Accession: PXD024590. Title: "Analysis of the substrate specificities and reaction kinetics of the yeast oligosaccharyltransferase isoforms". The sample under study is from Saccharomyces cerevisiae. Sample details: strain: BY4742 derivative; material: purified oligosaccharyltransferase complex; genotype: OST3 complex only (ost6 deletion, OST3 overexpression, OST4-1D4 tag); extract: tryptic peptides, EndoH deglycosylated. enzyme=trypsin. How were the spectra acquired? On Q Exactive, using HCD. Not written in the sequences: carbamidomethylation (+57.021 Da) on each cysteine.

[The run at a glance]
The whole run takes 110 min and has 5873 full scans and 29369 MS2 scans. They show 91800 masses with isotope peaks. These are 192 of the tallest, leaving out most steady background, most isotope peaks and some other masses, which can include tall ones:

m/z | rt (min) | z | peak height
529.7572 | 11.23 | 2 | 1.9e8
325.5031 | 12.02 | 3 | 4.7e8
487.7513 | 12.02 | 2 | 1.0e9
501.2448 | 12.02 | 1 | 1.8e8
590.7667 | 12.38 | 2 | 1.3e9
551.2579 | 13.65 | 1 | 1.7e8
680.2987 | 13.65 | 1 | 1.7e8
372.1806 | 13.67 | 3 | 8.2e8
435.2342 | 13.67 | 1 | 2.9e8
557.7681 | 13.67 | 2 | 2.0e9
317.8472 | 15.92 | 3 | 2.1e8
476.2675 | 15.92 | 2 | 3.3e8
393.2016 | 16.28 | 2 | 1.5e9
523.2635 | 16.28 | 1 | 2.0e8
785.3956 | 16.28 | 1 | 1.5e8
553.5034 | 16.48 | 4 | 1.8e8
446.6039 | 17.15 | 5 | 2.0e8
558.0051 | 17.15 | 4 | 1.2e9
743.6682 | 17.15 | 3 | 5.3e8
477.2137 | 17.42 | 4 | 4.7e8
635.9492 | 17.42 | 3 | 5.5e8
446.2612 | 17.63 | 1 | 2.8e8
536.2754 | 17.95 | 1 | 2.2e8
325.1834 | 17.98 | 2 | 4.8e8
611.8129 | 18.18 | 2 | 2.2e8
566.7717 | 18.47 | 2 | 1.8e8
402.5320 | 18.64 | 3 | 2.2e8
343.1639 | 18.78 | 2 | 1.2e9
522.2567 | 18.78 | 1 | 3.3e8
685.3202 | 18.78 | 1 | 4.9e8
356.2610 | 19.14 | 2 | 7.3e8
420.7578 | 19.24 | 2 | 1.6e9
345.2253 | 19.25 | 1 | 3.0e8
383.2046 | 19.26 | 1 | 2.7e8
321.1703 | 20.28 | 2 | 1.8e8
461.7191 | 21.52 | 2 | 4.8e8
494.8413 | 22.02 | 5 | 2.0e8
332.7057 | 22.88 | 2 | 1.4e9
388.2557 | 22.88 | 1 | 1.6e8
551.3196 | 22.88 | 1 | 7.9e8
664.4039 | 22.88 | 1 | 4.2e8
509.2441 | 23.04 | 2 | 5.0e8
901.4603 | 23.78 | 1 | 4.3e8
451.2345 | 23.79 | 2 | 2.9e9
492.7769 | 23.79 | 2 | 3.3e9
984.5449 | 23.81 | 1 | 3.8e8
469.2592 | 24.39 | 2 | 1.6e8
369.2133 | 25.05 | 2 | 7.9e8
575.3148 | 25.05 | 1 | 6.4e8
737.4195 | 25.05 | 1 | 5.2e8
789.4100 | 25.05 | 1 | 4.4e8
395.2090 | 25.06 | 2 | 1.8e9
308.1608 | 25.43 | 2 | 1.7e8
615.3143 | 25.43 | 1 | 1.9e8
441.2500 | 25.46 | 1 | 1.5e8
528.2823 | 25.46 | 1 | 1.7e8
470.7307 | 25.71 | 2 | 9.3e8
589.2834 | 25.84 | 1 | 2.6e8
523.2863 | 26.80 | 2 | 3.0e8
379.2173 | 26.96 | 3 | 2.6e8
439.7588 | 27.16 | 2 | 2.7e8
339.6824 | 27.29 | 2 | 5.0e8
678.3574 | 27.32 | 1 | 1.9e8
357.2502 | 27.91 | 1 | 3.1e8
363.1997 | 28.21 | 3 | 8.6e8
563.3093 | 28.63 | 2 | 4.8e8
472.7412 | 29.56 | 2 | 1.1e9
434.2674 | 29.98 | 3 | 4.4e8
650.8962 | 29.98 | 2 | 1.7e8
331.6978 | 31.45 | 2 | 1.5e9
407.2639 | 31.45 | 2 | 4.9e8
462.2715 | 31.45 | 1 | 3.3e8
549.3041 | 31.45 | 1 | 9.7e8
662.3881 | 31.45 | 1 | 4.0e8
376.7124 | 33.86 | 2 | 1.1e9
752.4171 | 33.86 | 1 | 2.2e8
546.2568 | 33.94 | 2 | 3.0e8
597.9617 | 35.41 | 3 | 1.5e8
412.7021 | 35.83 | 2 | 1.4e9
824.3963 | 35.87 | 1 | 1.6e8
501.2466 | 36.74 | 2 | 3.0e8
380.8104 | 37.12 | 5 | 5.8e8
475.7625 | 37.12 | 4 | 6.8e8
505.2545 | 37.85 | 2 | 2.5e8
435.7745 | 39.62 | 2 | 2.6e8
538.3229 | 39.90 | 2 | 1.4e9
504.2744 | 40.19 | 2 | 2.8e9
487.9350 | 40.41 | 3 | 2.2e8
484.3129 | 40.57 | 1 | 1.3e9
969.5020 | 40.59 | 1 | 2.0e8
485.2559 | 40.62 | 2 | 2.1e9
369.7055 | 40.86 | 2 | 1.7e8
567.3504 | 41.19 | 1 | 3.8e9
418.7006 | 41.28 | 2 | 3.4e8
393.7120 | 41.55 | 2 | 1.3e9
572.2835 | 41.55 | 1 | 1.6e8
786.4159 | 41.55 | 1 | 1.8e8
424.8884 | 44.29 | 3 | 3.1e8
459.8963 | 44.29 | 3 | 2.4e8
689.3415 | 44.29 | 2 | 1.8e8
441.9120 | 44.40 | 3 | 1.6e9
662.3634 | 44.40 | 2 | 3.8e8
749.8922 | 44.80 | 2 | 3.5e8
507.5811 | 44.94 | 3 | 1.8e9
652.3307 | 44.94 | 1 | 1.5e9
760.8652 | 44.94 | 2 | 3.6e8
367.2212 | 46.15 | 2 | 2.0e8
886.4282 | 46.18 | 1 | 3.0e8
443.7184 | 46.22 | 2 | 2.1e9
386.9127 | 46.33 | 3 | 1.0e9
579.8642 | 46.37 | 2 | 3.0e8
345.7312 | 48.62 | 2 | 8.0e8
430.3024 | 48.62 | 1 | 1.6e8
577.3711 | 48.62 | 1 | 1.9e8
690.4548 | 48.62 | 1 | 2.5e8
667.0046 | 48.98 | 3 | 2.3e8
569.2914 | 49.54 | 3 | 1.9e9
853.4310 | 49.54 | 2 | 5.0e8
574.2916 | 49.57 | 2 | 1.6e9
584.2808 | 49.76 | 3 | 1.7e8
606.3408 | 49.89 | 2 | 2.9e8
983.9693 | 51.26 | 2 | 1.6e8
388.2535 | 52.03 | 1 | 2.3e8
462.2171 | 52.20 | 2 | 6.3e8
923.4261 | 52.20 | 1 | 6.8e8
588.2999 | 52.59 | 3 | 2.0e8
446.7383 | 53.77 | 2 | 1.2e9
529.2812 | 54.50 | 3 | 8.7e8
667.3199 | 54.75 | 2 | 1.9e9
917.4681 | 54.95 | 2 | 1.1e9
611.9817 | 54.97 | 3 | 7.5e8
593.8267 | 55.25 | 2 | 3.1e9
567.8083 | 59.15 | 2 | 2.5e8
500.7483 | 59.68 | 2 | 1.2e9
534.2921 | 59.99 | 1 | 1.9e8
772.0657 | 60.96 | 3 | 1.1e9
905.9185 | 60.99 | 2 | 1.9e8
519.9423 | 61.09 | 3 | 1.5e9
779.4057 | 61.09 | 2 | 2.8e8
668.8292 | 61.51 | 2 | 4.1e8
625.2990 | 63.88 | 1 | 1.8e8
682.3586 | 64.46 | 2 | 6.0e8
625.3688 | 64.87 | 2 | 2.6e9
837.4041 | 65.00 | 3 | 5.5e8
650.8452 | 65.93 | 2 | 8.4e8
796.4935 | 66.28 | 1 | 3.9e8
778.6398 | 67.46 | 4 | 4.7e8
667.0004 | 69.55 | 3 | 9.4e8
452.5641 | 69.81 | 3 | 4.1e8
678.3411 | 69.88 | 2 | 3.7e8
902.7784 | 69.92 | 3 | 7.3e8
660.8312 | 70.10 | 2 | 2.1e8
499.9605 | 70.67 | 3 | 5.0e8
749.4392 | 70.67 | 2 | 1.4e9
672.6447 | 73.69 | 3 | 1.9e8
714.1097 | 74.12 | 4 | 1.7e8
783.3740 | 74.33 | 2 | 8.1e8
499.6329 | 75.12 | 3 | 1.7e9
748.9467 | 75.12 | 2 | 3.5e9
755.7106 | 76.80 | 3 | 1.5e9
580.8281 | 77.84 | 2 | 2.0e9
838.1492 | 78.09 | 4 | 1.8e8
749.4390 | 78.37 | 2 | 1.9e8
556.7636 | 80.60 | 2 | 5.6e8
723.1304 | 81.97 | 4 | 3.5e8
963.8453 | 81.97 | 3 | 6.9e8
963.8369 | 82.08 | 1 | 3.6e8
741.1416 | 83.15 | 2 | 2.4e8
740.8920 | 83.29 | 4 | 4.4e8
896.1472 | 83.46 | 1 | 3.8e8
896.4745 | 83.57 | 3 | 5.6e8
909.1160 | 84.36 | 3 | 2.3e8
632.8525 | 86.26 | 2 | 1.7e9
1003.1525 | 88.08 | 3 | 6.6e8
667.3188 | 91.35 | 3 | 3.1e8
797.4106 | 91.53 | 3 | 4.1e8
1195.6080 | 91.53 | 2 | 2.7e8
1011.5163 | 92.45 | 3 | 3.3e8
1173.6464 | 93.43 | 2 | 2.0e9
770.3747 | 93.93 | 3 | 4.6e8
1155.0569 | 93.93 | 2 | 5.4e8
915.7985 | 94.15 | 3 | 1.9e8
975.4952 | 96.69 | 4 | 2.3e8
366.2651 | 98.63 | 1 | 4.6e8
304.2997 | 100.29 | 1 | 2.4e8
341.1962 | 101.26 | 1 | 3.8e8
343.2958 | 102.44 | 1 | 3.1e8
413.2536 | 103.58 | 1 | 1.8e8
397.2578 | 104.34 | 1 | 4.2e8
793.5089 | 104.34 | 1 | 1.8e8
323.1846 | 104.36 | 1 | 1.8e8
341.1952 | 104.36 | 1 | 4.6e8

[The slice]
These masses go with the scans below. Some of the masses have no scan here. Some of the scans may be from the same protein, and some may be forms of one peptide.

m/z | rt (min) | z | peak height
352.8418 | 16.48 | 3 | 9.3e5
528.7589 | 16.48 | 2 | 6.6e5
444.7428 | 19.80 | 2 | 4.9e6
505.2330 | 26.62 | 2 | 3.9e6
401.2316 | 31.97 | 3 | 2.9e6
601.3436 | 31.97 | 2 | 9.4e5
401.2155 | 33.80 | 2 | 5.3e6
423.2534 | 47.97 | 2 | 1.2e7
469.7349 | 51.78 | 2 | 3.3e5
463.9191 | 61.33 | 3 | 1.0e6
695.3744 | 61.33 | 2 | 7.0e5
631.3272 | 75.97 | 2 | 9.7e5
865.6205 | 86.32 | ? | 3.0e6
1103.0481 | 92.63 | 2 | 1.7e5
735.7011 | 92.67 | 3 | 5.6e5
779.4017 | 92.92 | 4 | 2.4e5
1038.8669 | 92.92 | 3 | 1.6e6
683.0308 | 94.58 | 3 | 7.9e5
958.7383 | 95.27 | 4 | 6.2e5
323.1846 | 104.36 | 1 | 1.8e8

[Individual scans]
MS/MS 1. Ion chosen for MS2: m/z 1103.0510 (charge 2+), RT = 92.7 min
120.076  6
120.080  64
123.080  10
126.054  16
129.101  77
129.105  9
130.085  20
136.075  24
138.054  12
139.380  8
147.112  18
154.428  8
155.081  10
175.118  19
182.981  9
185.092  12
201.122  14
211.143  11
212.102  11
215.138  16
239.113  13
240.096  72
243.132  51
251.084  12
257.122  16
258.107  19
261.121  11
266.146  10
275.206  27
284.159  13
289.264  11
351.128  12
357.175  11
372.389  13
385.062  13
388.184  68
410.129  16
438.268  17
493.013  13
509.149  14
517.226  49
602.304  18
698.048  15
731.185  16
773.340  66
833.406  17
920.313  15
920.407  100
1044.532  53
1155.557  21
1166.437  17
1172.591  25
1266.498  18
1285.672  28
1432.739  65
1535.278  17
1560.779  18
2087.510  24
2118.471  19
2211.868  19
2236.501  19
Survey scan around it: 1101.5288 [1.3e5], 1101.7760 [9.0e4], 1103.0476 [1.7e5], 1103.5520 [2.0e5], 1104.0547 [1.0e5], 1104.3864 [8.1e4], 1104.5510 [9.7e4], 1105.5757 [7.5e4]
Ions assigned:
| m/z | ion |
|---|---|
| 147.112 | y1 +K |
| 275.206 | y2 +K |
| 438.268 | y3 +Y |
| 1044.532 | y8 |
| 1172.591 | y9 +Q |
| 1285.672 | y10 +L |
| 1432.739 | y11 +F |
| 1560.779 | y12 +Q |
| 388.184 | b3 +(-17.03)-QYL |
| 517.226 | b4 +E |
| 773.340 | b6 +QQ |
| 920.407 | b7 +F |
| 129.101 | y1-H2O |
| 130.085 | y1-NH3 |
| 1155.557 | y9-NH3 |
| 215.138 | int LE-CO |
| 240.096 | int EQ-H2O |
| 243.132 | int LE |
| 257.122 | int QQ |
| 258.107 | int EQ |
| 120.080 | Imm-F |
| 136.075 | Imm-Y |
Putative IDs:
  (-17.03)-QYLEQQFLQYTDNLYKK [very high]

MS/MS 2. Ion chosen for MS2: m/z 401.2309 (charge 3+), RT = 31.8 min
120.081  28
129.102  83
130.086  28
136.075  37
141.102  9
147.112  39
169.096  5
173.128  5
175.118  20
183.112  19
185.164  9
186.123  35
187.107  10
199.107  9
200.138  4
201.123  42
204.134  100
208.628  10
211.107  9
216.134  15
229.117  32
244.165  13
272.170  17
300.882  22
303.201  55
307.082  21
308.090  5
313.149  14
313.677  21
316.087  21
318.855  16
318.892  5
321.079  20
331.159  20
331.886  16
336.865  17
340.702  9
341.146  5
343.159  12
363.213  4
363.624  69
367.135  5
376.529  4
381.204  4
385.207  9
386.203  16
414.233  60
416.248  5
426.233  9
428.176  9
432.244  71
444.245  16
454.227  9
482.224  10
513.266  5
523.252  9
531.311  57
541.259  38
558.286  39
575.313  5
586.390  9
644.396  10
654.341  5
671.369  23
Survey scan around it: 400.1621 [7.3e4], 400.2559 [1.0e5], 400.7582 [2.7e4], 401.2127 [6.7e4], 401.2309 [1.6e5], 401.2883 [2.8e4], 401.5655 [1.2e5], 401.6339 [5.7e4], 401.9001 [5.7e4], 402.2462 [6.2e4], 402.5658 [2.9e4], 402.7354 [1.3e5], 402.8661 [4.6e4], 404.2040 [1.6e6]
Ions assigned:
| m/z | ion |
|---|---|
| 147.112 | y1 +K |
| 204.134 | y2 +G |
| 303.201 | y3 +V |
| 432.244 | y4 +E |
| 531.311 | y5 +V |
| 644.396 | y6 +I |
| 216.134 | b2 +SK |
| 331.159 | b3 +D |
| 444.245 | b4 +I |
| 558.286 | b5 +N |
| 671.369 | b6 +I |
| 129.102 | y1-H2O |
| 130.086 | y1-NH3 |
| 186.123 | y2-H2O |
| 187.107 | y2-NH3 |
| 414.233 | y4-H2O |
| 199.107 | b2-NH3 |
| 313.149 | b3-H2O |
| 426.233 | b4-H2O |
| 541.259 | b5-NH3 |
| 654.341 | b6-NH3 |
| 416.248 | a4 |
| 201.123 | int DI-CO |
| 229.117 | int DI |
| 343.159 | int DIN |
| 385.207 | int VEVG |
Putative IDs:
  SKDINIVEVGK [very high]

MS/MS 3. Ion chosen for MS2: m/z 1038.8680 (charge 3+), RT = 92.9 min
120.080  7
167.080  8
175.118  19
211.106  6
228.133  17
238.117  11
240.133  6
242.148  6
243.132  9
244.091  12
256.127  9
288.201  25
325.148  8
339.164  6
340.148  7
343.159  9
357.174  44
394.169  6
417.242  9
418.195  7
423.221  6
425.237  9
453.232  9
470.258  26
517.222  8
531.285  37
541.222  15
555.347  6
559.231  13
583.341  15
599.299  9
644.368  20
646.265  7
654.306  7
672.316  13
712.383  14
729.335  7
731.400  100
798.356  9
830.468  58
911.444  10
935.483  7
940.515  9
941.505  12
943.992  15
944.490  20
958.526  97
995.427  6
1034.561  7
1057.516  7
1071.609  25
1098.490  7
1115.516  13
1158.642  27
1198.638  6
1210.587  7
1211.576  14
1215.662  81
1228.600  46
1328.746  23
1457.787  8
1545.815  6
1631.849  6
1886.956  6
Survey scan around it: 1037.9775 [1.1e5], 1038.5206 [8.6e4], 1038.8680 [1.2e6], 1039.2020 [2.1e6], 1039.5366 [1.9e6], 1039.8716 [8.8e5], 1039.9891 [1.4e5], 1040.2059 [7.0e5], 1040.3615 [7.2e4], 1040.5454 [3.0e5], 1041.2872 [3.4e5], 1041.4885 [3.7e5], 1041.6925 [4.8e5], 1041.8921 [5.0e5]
Ions assigned:
| m/z | ion |
|---|---|
| 175.118 | y1 +R |
| 288.201 | y2 +L |
| 417.242 | y3 +E |
| 531.285 | y4 +N |
| 644.368 | y5 +I |
| 731.400 | y6 +S |
| 830.468 | y7 +V |
| 958.526 | y8 +Q |
| 1071.609 | y9 +I |
| 1158.642 | y10 +S |
| 1215.662 | y11 +G |
| 1328.746 | y12 +L |
| 1457.787 | y13 +E |
| 1631.849 | y15 +SS |
| 1886.956 | y18 +PSA |
| 943.992 | y18 2+ |
| 228.133 | b2 +LN |
| 357.174 | b3 +E |
| 470.258 | b4 +L |
| 583.341 | b5 +L |
| 712.383 | b6 +E |
| 1115.516 | b10 |
| 1228.600 | b11 +L |
| 940.515 | y8-H2O |
| 941.505 | y8-NH3 |
| 1198.638 | y11-NH3 |
| 935.483 | y18-NH3 2+ |
| 211.106 | b2-NH3 |
| 339.164 | b3-H2O |
| 340.148 | b3-NH3 |
| 453.232 | b4-NH3 |
| 1098.490 | b10-NH3 |
| 1210.587 | b11-H2O |
| 1211.576 | b11-NH3 |
| 555.347 | a5 |
| 238.117 | int PSA-H2O |
| 242.148 | int IQ |
| 243.132 | int EL |
| 244.091 | int NE |
| 256.127 | int PSA |
| 343.159 | int DNL |
| 559.231 | int PSASSE |
| 944.490 | y18 2+ 13C |
Putative IDs:
  LNELLESSDNLPSASSELGSIQVSINELR [very high]

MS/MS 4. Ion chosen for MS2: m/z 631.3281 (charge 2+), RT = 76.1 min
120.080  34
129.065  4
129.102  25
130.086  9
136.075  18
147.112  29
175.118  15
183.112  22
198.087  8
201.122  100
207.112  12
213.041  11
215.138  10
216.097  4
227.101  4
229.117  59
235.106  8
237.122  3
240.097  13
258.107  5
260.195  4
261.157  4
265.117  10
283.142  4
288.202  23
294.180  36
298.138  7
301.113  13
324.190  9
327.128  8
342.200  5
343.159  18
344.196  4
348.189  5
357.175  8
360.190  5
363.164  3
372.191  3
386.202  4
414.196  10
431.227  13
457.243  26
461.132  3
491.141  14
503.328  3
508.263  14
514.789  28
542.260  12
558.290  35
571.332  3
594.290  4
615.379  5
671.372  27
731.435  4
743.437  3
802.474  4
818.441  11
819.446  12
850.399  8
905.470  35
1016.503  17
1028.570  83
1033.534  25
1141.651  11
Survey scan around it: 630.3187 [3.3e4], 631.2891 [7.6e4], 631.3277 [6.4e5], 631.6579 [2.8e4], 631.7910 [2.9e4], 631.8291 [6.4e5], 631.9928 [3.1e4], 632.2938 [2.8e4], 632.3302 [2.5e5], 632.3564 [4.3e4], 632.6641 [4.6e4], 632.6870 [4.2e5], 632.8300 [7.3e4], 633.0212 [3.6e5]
Ions assigned:
| m/z | ion |
|---|---|
| 147.112 | y1 +K |
| 294.180 | y2 +F |
| 457.243 | y3 +Y |
| 558.290 | y4 +T |
| 671.372 | y5 +L |
| 818.441 | y6 +F |
| 905.470 | y7 +S |
| 1033.534 | y8 +Q |
| 229.117 | b2 +VE |
| 357.175 | b3 +Q |
| 129.102 | y1-H2O |
| 130.086 | y1-NH3 |
| 1016.503 | y8-NH3 |
| 508.263 | y8-H2O 2+ |
| 201.122 | a2 |
| 198.087 | int QS-H2O |
| 207.112 | int SF-CO |
| 215.138 | int LT |
| 216.097 | int QS |
| 235.106 | int SF |
| 237.122 | int TY-CO |
| 240.097 | int EQ-H2O |
| 258.107 | int EQ |
| 261.157 | int FL |
| 265.117 | int TY |
| 348.189 | int SFL |
| 363.164 | int QSF |
| 120.080 | Imm-F |
| 136.075 | Imm-Y |
Putative IDs:
  VEQSFLTYFK [very high]

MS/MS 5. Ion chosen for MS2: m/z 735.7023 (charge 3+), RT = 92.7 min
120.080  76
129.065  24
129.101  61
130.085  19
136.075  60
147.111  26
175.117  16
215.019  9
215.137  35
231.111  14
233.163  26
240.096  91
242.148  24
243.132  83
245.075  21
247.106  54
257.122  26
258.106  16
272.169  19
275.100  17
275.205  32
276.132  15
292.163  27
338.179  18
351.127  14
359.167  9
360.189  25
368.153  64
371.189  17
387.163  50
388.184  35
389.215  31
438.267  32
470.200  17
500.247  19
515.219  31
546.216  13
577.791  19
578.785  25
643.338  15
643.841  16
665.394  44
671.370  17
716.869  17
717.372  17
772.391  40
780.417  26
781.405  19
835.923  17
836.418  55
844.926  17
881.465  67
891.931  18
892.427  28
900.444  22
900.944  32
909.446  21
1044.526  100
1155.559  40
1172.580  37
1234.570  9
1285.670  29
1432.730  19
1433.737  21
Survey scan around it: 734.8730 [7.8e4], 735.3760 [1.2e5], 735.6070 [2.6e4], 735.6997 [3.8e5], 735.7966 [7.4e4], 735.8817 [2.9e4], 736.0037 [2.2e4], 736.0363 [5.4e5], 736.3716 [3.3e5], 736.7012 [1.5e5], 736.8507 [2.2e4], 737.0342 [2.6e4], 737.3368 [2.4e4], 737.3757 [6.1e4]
The same neutral mass as scan 1, in a different charge state and at about the same time. Shared peaks include scan 1's b3, y1, y2, y3, y8, y9, y10 and y11.
Ions assigned:
| m/z | ion |
|---|---|
| 147.111 | y1 +K |
| 275.205 | y2 +K |
| 438.267 | y3 +Y |
| 665.394 | y5 +NL |
| 780.417 | y6 +D |
| 881.465 | y7 +T |
| 1044.526 | y8 +Y |
| 1172.580 | y9 +Q |
| 1285.670 | y10 +L |
| 643.338 | y10 2+ |
| 1432.730 | y11 +F |
| 716.869 | y11 2+ |
| 844.926 | y13 2+ +QQ |
| 909.446 | y14 2+ +E |
| 275.100 | b2 +(-17.03)-QY |
| 388.184 | b3 +L |
| 129.101 | y1-H2O |
| 130.085 | y1-NH3 |
| 1155.559 | y9-NH3 |
| 577.791 | y9-H2O 2+ |
| 772.391 | y12-NH3 2+ |
| 835.923 | y13-H2O 2+ |
| 836.418 | y13-NH3 2+ |
| 900.444 | y14-H2O 2+ |
| 900.944 | y14-NH3 2+ |
| 247.106 | a2 |
| 360.189 | a3 |
| 215.137 | int LE-CO |
| 240.096 | int EQ-H2O |
| 242.148 | int LQ |
| 243.132 | int LE |
| 257.122 | int QQ |
| 258.106 | int EQ |
| 276.132 | int QF |
| 292.163 | int YK |
| 371.189 | int LEQ |
| 389.215 | int QFL |
| 120.080 | Imm-F |
| 136.075 | Imm-Y |
| 643.841 | y10 2+ 13C |
| 717.372 | y11 2+ 13C |
| 1433.737 | y11 13C |
Putative IDs:
  (-17.03)-QYLEQQFLQYTDNLYKK [very high]

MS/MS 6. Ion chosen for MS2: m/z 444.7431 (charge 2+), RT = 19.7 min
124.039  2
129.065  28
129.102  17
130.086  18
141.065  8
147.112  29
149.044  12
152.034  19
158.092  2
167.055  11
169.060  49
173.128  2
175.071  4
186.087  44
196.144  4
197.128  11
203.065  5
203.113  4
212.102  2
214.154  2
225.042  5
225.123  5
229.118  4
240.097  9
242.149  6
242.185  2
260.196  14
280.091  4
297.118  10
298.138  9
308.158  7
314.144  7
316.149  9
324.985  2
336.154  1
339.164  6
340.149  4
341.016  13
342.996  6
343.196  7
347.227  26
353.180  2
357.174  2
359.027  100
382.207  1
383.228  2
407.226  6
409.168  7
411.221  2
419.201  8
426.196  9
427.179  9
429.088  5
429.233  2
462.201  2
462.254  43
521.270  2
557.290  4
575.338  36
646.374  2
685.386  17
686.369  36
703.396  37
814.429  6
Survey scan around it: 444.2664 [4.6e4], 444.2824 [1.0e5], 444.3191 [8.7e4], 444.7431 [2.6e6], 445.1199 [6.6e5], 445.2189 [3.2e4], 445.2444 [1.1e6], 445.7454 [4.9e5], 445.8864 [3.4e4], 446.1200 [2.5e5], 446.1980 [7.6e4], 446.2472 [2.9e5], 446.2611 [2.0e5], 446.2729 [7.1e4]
Ions assigned:
| m/z | ion |
|---|---|
| 147.112 | y1 +K |
| 260.196 | y2 +L |
| 347.227 | y3 +S |
| 462.254 | y4 +D |
| 575.338 | y5 +I |
| 703.396 | y6 +Q |
| 186.087 | b2 +GQ |
| 314.144 | b3 +Q |
| 129.102 | y1-H2O |
| 130.086 | y1-NH3 |
| 242.185 | y2-H2O |
| 685.386 | y6-H2O |
| 686.369 | y6-NH3 |
| 343.196 | y6-H2O 2+ |
| 814.429 | y7-NH3 |
| 407.226 | y7-H2O 2+ |
| 169.060 | b2-NH3 |
| 297.118 | b3-NH3 |
| 158.092 | a2 |
| 175.071 | int DS-CO |
| 203.065 | int DS |
| 214.154 | int QI-CO |
| 229.118 | int ID |
| 242.149 | int QI |
| 298.138 | int IDS-H2O |
| 316.149 | int IDS |
| 357.174 | int QID |
| 429.233 | int IDSL |
Putative IDs:
  GQQIDSLK [very high]

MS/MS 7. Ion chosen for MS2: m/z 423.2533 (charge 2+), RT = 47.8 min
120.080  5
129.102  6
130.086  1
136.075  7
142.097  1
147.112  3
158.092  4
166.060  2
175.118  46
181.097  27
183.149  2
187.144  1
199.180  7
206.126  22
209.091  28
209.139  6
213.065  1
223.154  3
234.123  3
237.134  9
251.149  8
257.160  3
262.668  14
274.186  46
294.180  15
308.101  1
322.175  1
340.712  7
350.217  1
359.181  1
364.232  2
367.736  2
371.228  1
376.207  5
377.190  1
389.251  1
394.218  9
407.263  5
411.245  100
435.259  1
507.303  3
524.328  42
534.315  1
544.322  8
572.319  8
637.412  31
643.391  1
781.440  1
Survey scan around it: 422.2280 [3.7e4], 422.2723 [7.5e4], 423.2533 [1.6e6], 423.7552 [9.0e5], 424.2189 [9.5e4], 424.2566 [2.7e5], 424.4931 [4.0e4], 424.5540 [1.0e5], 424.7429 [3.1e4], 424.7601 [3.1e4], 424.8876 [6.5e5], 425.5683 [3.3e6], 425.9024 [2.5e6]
Ions assigned:
| m/z | ion |
|---|---|
| 175.118 | y1 +R |
| 274.186 | y2 +V |
| 411.245 | y3 +H |
| 524.328 | y4 +L |
| 262.668 | y4 2+ |
| 637.412 | y5 +L |
| 367.736 | y6 2+ +P |
| 209.091 | b2 +(-17.03)-QP |
| 322.175 | b3 +L |
| 435.259 | b4 +L |
| 572.319 | b5 +H |
| 158.092 | y1-NH3 |
| 257.160 | y2-NH3 |
| 394.218 | y3-NH3 |
| 507.303 | y4-NH3 |
| 181.097 | a2 |
| 294.180 | a3 |
| 407.263 | a4 |
| 544.322 | a5 |
| 209.139 | int HV-CO |
| 223.154 | int LH-CO |
| 237.134 | int HV |
| 251.149 | int LH |
| 350.217 | int LHV |
| 364.232 | int LLH |
Putative IDs:
  (-17.03)-QPLLHVR [very high]

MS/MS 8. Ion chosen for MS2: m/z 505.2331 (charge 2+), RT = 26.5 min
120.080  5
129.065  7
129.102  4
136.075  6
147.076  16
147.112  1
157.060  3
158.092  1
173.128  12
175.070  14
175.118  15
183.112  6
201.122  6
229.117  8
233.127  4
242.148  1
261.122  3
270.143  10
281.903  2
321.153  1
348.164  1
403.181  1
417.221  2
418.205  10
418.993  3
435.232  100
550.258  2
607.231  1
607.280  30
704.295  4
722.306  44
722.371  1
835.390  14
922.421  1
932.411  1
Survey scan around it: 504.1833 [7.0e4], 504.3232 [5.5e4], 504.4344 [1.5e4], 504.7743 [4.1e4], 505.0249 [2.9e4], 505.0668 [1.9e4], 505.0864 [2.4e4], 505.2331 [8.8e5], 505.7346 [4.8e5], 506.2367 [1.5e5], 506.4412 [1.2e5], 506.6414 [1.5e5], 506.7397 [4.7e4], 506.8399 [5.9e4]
Ions assigned:
| m/z | ion |
|---|---|
| 175.118 | y1 +R |
| 435.232 | y3 +PY |
| 550.258 | y4 +D |
| 607.280 | y5 +G |
| 722.306 | y6 +D |
| 835.390 | y7 +L |
| 922.421 | y8 +S |
| 175.070 | b2 +SS |
| 403.181 | b4 +LD |
| 158.092 | y1-NH3 |
| 321.153 | y2-NH3 |
| 417.221 | y3-H2O |
| 704.295 | y6-H2O |
| 157.060 | b2-H2O |
| 270.143 | b3-H2O |
| 147.076 | a2 |
| 173.128 | int SL-CO |
| 183.112 | int SL-H2O |
| 201.122 | int SL |
| 229.117 | int LD |
| 233.127 | int PY-CO |
| 261.122 | int PY |
| 136.075 | Imm-Y |
Putative IDs:
  SSLDGDPYR [very high]

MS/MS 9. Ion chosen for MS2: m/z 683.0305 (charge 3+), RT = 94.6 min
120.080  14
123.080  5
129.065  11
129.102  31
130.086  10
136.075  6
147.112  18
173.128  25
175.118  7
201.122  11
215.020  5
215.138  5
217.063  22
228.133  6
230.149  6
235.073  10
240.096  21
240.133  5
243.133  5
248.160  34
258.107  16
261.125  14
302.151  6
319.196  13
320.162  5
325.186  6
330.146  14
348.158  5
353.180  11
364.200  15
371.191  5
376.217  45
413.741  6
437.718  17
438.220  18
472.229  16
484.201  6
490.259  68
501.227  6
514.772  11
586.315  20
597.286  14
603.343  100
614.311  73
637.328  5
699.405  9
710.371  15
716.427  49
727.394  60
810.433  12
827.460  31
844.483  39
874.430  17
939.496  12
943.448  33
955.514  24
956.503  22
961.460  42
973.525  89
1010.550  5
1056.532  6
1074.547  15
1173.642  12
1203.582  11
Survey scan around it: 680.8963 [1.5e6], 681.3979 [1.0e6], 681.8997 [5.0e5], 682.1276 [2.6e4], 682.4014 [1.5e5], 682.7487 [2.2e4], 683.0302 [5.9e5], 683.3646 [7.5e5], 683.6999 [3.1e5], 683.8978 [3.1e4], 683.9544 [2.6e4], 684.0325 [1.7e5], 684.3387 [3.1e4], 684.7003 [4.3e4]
Ions assigned:
| m/z | ion |
|---|---|
| 147.112 | y1 +K |
| 248.160 | y2 +T |
| 319.196 | y3 +A |
| 376.217 | y4 +G |
| 490.259 | y5 +N |
| 603.343 | y6 +L |
| 716.427 | y7 +L |
| 844.483 | y8 +Q |
| 973.525 | y9 +E |
| 1173.642 | y11 +SI |
| 501.227 | b4 |
| 614.311 | b5 +I |
| 727.394 | b6 +L |
| 364.200 | b6 2+ |
| 874.430 | b7 +M(+15.99) |
| 437.718 | b7 2+ |
| 961.460 | b8 +S |
| 1074.547 | b9 +I |
| 1203.582 | b10 +E |
| 129.102 | y1-H2O |
| 130.086 | y1-NH3 |
| 586.315 | y6-NH3 |
| 699.405 | y7-NH3 |
| 827.460 | y8-NH3 |
| 413.741 | y8-H2O 2+ |
| 955.514 | y9-H2O |
| 956.503 | y9-NH3 |
| 240.133 | b2-H2O |
| 484.201 | b4-NH3 |
| 597.286 | b5-NH3 |
| 710.371 | b6-NH3 |
| 810.433 | b7-CH4SO |
| 943.448 | b8-H2O |
| 472.229 | b8-H2O 2+ |
| 1010.550 | b9-CH4SO |
| 1056.532 | b9-H2O |
| 230.149 | a2 |
| 129.065 | int GA |
| 173.128 | int SI-CO |
| 201.122 | int SI |
| 215.138 | int IE-CO |
| 217.063 | int M(+15.99)S-H2O |
| 228.133 | int NI |
| 235.073 | int M(+15.99)S |
| 240.096 | int EQ-H2O |
| 243.133 | int IE |
| 258.107 | int EQ |
| 261.125 | int LM(+15.99) |
| 330.146 | int LM(+15.99)S-H2O |
| 348.158 | int LM(+15.99)S |
| 353.180 | int IEQ-H2O |
| 371.191 | int IEQ |
| 438.220 | b7 2+ 13C |
Putative IDs:
  KEENILM(+15.99)SIEQLLNGATK [very high]

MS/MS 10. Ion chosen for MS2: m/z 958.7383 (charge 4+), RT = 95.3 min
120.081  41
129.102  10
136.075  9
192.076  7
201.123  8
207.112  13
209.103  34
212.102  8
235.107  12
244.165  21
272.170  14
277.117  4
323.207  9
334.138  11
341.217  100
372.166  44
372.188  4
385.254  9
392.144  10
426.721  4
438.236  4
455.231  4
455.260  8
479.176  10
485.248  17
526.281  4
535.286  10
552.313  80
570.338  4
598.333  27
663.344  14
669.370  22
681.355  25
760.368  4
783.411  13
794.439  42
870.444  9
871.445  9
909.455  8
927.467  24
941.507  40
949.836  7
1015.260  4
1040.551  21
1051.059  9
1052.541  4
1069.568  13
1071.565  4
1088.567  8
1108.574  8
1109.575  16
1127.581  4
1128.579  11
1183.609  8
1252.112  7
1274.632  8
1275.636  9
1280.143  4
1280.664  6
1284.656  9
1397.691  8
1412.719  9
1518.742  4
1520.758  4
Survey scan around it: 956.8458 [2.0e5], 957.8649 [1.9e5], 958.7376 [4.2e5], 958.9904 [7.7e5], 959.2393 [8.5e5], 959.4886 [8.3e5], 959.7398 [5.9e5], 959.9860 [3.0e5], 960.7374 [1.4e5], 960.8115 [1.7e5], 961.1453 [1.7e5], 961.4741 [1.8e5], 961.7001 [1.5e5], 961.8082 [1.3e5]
Ions assigned:
| m/z | ion |
|---|---|
| 244.165 | y2 +PK |
| 341.217 | y3 +P |
| 455.260 | y4 +N |
| 552.313 | y5 +P |
| 681.355 | y6 +E |
| 794.439 | y7 +L |
| 941.507 | y8 +F |
| 1069.568 | y9 +Q |
| 535.286 | y9 2+ |
| 1183.609 | y10 +N |
| 1284.656 | y11 +T |
| 1412.719 | y12 +Q |
| 209.103 | b2 +AH |
| 372.166 | b3 +Y |
| 485.248 | b4 +L |
| 598.333 | b5 +L |
| 669.370 | b6 +A |
| 783.411 | b7 +N |
| 870.444 | b8 +S |
| 927.467 | b9 +G |
| 1040.551 | b10 +L |
| 1127.581 | b11 +S |
| 129.102 | y1-H2O |
| 323.207 | y3-H2O |
| 438.236 | y4-NH3 |
| 663.344 | y6-H2O |
| 1052.541 | y9-NH3 |
| 526.281 | y9-H2O 2+ |
| 426.721 | b8-H2O 2+ |
| 909.455 | b9-H2O |
| 455.231 | b9-H2O 2+ |
| 1109.575 | b11-H2O |
| 570.338 | a5 |
| 201.123 | int LS |
| 207.112 | int SF-CO |
| 212.102 | int PN |
| 235.107 | int SF |
| 277.117 | int FE |
| 334.138 | int DAF |
| 372.188 | int NSGL |
| 392.144 | int FED |
| 479.176 | int SFED |
| 120.081 | Imm-F |
| 136.075 | Imm-Y |
| 871.445 | b8 13C |
Putative IDs:
  AHYLLANSGLSFEDVDAFIKDLQTNQFLEPNPPK [very high]

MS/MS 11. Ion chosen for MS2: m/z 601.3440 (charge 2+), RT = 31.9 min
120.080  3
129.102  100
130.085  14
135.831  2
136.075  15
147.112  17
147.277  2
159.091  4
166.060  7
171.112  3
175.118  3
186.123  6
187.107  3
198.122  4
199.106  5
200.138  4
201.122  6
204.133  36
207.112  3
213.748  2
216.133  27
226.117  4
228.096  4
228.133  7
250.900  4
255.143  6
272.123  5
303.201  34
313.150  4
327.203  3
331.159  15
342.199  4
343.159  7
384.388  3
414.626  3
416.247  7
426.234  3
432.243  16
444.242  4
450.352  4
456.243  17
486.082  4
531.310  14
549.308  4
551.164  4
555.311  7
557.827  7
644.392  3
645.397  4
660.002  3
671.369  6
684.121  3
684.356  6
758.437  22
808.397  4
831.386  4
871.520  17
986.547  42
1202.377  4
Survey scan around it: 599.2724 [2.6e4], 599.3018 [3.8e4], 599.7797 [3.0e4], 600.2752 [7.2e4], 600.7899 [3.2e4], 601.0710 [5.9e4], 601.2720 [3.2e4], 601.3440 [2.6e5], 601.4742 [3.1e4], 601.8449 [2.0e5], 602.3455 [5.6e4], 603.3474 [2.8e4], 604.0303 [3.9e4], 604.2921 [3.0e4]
Same neutral mass as scan 2, at another charge and at about the same time. The peaks in common include scan 2's b4, b6, y1, y2, y3, y4, y5 and y6.
Ions assigned:
| m/z | ion |
|---|---|
| 147.112 | y1 +K |
| 204.133 | y2 +G |
| 303.201 | y3 +V |
| 432.243 | y4 +E |
| 531.310 | y5 +V |
| 644.392 | y6 +I |
| 758.437 | y7 +N |
| 871.520 | y8 +I |
| 986.547 | y9 +D |
| 557.827 | y10 2+ +K |
| 216.133 | b2 +SK |
| 331.159 | b3 +D |
| 444.242 | b4 +I |
| 671.369 | b6 +NI |
| 129.102 | y1-H2O |
| 130.085 | y1-NH3 |
| 186.123 | y2-H2O |
| 187.107 | y2-NH3 |
| 549.308 | y10-NH3 2+ |
| 198.122 | b2-H2O |
| 199.106 | b2-NH3 |
| 313.150 | b3-H2O |
| 426.234 | b4-H2O |
| 416.247 | a4 |
| 200.138 | int IN-CO |
| 228.133 | int IN |
| 327.203 | int NIV |
| 342.199 | int IVE |
| 343.159 | int DIN |
| 456.243 | int DINI |
Putative IDs:
  SKDINIVEVGK [very high]

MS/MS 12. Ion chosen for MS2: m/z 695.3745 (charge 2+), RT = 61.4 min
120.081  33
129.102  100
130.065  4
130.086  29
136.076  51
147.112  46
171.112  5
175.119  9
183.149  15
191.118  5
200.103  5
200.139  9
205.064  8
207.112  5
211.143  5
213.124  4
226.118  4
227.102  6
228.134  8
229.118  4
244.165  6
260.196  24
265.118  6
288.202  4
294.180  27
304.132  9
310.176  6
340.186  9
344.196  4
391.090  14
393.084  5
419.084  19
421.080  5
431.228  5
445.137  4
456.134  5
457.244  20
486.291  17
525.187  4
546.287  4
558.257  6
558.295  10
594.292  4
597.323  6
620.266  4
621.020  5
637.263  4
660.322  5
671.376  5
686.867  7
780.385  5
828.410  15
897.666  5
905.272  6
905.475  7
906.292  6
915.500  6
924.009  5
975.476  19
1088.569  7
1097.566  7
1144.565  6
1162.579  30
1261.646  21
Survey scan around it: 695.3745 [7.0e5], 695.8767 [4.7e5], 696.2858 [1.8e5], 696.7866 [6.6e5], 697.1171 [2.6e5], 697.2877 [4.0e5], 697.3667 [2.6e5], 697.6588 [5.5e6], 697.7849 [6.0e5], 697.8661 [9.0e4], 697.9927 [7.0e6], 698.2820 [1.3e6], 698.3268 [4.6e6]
Against scan 4, the neutral mass is about 128.09 Da heavier. Recurring here: scan 4's y1, y2, y3, y4, y5 and y7.
Ions assigned:
| m/z | ion |
|---|---|
| 147.112 | y1 +K |
| 294.180 | y2 +F |
| 457.244 | y3 +Y |
| 558.295 | y4 +T |
| 671.376 | y5 +L |
| 905.475 | y7 +SF |
| 1162.579 | y9 +EQ |
| 1261.646 | y10 +V |
| 129.102 | y1-H2O |
| 130.086 | y1-NH3 |
| 1144.565 | y9-H2O |
| 211.143 | b2-NH3 |
| 340.186 | b3-NH3 |
| 915.500 | b8-H2O |
| 686.867 | precursor-NH3 2+ |
| 229.118 | int VE |
| 265.118 | int TY |
| 120.081 | Imm-F |
| 136.076 | Imm-Y |
Putative IDs:
  KVEQSFLTYFK [very high]

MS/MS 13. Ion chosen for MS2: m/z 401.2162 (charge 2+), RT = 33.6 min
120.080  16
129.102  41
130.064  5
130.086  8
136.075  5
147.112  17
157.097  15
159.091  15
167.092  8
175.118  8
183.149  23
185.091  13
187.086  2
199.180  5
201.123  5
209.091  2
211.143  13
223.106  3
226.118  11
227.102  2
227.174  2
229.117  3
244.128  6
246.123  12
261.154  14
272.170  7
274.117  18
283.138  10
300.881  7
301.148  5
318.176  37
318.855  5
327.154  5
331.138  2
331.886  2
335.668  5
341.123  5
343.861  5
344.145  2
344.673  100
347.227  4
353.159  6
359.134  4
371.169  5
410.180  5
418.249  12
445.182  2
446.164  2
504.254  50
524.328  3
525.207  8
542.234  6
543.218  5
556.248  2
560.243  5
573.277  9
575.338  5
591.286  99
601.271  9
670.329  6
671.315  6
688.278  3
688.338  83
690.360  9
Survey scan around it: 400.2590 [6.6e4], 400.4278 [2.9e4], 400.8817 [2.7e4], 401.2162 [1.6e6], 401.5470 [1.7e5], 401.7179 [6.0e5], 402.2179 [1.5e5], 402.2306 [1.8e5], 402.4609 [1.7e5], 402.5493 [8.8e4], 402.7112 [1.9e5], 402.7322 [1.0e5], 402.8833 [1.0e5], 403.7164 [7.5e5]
Ions assigned:
| m/z | ion |
|---|---|
| 147.112 | y1 +K |
| 261.154 | y2 +N |
| 318.176 | y3 +G |
| 504.254 | y4 +W |
| 591.286 | y5 +S |
| 688.338 | y6 +P |
| 344.673 | y6 2+ |
| 211.143 | b2 +LP |
| 129.102 | y1-H2O |
| 130.086 | y1-NH3 |
| 244.128 | y2-NH3 |
| 301.148 | y3-NH3 |
| 573.277 | y5-H2O |
| 670.329 | y6-H2O |
| 671.315 | y6-NH3 |
| 335.668 | y6-H2O 2+ |
| 183.149 | a2 |
| 157.097 | int PS-CO |
| 185.091 | int PS |
| 246.123 | int SW-CO |
| 274.117 | int SW |
| 331.138 | int SWG |
| 353.159 | int PSW-H2O |
| 371.169 | int PSW |
| 445.182 | int SWGN |
| 542.234 | int PSWGN |
| 159.091 | Imm-W |
Putative IDs:
  LPSWGNK [very high]

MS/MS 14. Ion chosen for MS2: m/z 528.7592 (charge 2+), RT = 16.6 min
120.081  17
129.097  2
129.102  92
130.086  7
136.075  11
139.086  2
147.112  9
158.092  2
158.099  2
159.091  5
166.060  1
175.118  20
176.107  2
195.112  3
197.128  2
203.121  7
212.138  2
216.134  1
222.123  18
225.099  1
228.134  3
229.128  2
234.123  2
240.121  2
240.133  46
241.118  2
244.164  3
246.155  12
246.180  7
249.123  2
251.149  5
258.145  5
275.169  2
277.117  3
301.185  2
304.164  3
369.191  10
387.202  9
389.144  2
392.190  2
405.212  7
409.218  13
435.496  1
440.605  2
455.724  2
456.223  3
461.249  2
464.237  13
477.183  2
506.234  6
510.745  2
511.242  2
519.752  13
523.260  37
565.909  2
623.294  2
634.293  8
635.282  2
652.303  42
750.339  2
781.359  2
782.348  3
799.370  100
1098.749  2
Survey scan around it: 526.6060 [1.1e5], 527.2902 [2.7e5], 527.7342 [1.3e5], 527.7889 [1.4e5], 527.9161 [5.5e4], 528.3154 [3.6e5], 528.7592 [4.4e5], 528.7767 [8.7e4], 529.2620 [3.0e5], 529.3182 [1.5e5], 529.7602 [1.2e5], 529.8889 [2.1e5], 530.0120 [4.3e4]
Ions assigned:
| m/z | ion |
|---|---|
| 175.118 | y1 +R |
| 246.155 | y2 +A |
| 409.218 | y3 +Y |
| 523.260 | y4 +N |
| 652.303 | y5 +E |
| 799.370 | y6 +F |
| 464.237 | y7 2+ +K |
| 258.145 | b2 +EK |
| 405.212 | b3 +F |
| 158.092 | y1-NH3 |
| 229.128 | y2-NH3 |
| 392.190 | y3-NH3 |
| 506.234 | y4-NH3 |
| 634.293 | y5-H2O |
| 635.282 | y5-NH3 |
| 781.359 | y6-H2O |
| 782.348 | y6-NH3 |
| 455.724 | y7-NH3 2+ |
| 240.133 | b2-H2O |
| 241.118 | b2-NH3 |
| 387.202 | b3-H2O |
| 519.752 | precursor-H2O 2+ |
| 249.123 | int FE-CO |
| 277.117 | int FE |
| 120.081 | Imm-F |
| 136.075 | Imm-Y |
Putative IDs:
  EKFENYAR [very high]

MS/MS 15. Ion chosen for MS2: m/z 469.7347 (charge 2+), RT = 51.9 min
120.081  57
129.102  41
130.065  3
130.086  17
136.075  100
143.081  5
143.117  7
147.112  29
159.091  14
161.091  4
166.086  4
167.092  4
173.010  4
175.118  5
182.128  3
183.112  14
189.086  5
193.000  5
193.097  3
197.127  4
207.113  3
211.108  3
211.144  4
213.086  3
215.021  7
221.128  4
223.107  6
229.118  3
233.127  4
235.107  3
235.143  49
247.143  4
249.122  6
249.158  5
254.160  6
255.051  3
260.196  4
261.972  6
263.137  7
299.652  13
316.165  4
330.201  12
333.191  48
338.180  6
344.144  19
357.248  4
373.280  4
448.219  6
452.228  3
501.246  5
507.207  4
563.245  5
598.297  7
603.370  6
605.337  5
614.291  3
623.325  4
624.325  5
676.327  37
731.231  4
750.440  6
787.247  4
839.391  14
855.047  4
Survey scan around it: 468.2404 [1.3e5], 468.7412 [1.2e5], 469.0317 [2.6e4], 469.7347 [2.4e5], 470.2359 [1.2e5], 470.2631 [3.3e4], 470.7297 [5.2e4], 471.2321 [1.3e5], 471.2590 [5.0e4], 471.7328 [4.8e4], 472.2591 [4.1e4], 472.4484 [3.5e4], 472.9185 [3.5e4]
Ions assigned:
| m/z | ion |
|---|---|
| 147.112 | y1 +K |
| 333.191 | y2 +W |
| 448.219 | y3 +D |
| 563.245 | y4 +D |
| 676.327 | y5 +L |
| 839.391 | y6 +Y |
| 263.137 | b2 +VY |
| 129.102 | y1-H2O |
| 130.086 | y1-NH3 |
| 316.165 | y2-NH3 |
| 235.143 | a2 |
| 229.118 | int LD |
| 344.144 | int LDD |
| 507.207 | int YLDD |
| 136.075 | Imm-Y |
| 159.091 | Imm-W |
Putative IDs:
  VYLDDWK [very high]

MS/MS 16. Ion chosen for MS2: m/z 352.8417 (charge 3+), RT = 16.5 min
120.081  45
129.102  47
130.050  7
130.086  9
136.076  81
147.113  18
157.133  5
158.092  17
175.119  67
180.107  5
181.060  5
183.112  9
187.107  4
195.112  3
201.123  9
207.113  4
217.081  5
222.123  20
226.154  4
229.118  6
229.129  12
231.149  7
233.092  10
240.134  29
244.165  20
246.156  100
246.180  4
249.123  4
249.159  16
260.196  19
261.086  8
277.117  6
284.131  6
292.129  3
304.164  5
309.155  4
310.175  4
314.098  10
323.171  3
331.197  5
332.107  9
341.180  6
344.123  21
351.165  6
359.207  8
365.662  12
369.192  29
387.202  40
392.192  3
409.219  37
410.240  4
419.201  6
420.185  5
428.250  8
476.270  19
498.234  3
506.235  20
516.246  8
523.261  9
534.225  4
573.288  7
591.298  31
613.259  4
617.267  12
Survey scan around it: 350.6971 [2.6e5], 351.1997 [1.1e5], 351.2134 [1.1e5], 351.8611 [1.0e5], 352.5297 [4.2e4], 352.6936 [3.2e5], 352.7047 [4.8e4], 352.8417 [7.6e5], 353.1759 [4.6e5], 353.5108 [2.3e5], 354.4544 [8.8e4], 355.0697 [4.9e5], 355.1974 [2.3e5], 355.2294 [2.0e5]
The same neutral mass as scan 14, in a different charge state and at about the same time. Recurring here: scan 14's y1, y2, y3 and y4.
Ions assigned:
| m/z | ion |
|---|---|
| 175.119 | y1 +R |
| 246.156 | y2 +A |
| 409.219 | y3 +Y |
| 523.261 | y4 +N |
| 158.092 | y1-NH3 |
| 229.129 | y2-NH3 |
| 392.192 | y3-NH3 |
| 506.235 | y4-NH3 |
| 240.134 | b2-H2O |
| 387.202 | b3-H2O |
| 516.246 | b4-H2O |
| 249.123 | int FE-CO |
| 277.117 | int FE |
| 120.081 | Imm-F |
| 136.076 | Imm-Y |
Putative IDs:
  EKFENYAR [very high]

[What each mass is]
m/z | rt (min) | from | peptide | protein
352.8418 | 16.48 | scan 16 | EKFENYAR | NIC96
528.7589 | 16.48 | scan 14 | EKFENYAR | NIC96
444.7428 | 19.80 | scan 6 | GQQIDSLK | NIC96
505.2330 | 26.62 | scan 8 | SSLDGDPYR | NIC96
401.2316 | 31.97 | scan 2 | SKDINIVEVGK | NIC96
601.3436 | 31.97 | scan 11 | SKDINIVEVGK | NIC96
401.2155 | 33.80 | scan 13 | LPSWGNK | NIC96
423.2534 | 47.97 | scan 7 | (-17.03)-QPLLHVR | NIC96
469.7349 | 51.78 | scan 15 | VYLDDWK | LRO1
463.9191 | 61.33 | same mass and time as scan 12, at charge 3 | KVEQSFLTYFK | NIC96
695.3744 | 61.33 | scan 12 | KVEQSFLTYFK | NIC96
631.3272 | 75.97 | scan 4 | VEQSFLTYFK | NIC96
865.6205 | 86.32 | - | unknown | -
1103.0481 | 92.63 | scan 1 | (-17.03)-QYLEQQFLQYTDNLYKK | NIC96
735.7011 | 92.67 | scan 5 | (-17.03)-QYLEQQFLQYTDNLYKK | NIC96
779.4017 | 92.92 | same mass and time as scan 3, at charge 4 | LNELLESSDNLPSASSELGSIQVSINELR | NIC96
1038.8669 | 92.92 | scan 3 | LNELLESSDNLPSASSELGSIQVSINELR | NIC96
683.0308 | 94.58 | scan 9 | KEENILM(+15.99)SIEQLLNGATK | NIC96
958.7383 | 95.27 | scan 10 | AHYLLANSGLSFEDVDAFIKDLQTNQFLEPNPPK | NIC96
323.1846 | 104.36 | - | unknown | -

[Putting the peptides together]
- Scans 1, 2, 3, 4, 5, 6, 7, 8, 9, 10, 11, 12, 13, 14 and 16: 12 peptides of Nucleoporin NIC96 (NIC96, P34077). These scans cover residues 22-50, 69-102, 117-134, 182-188, 210-217, 265-292, 362-372, 400-408, 608-614 and 800-807 of its 839 residues.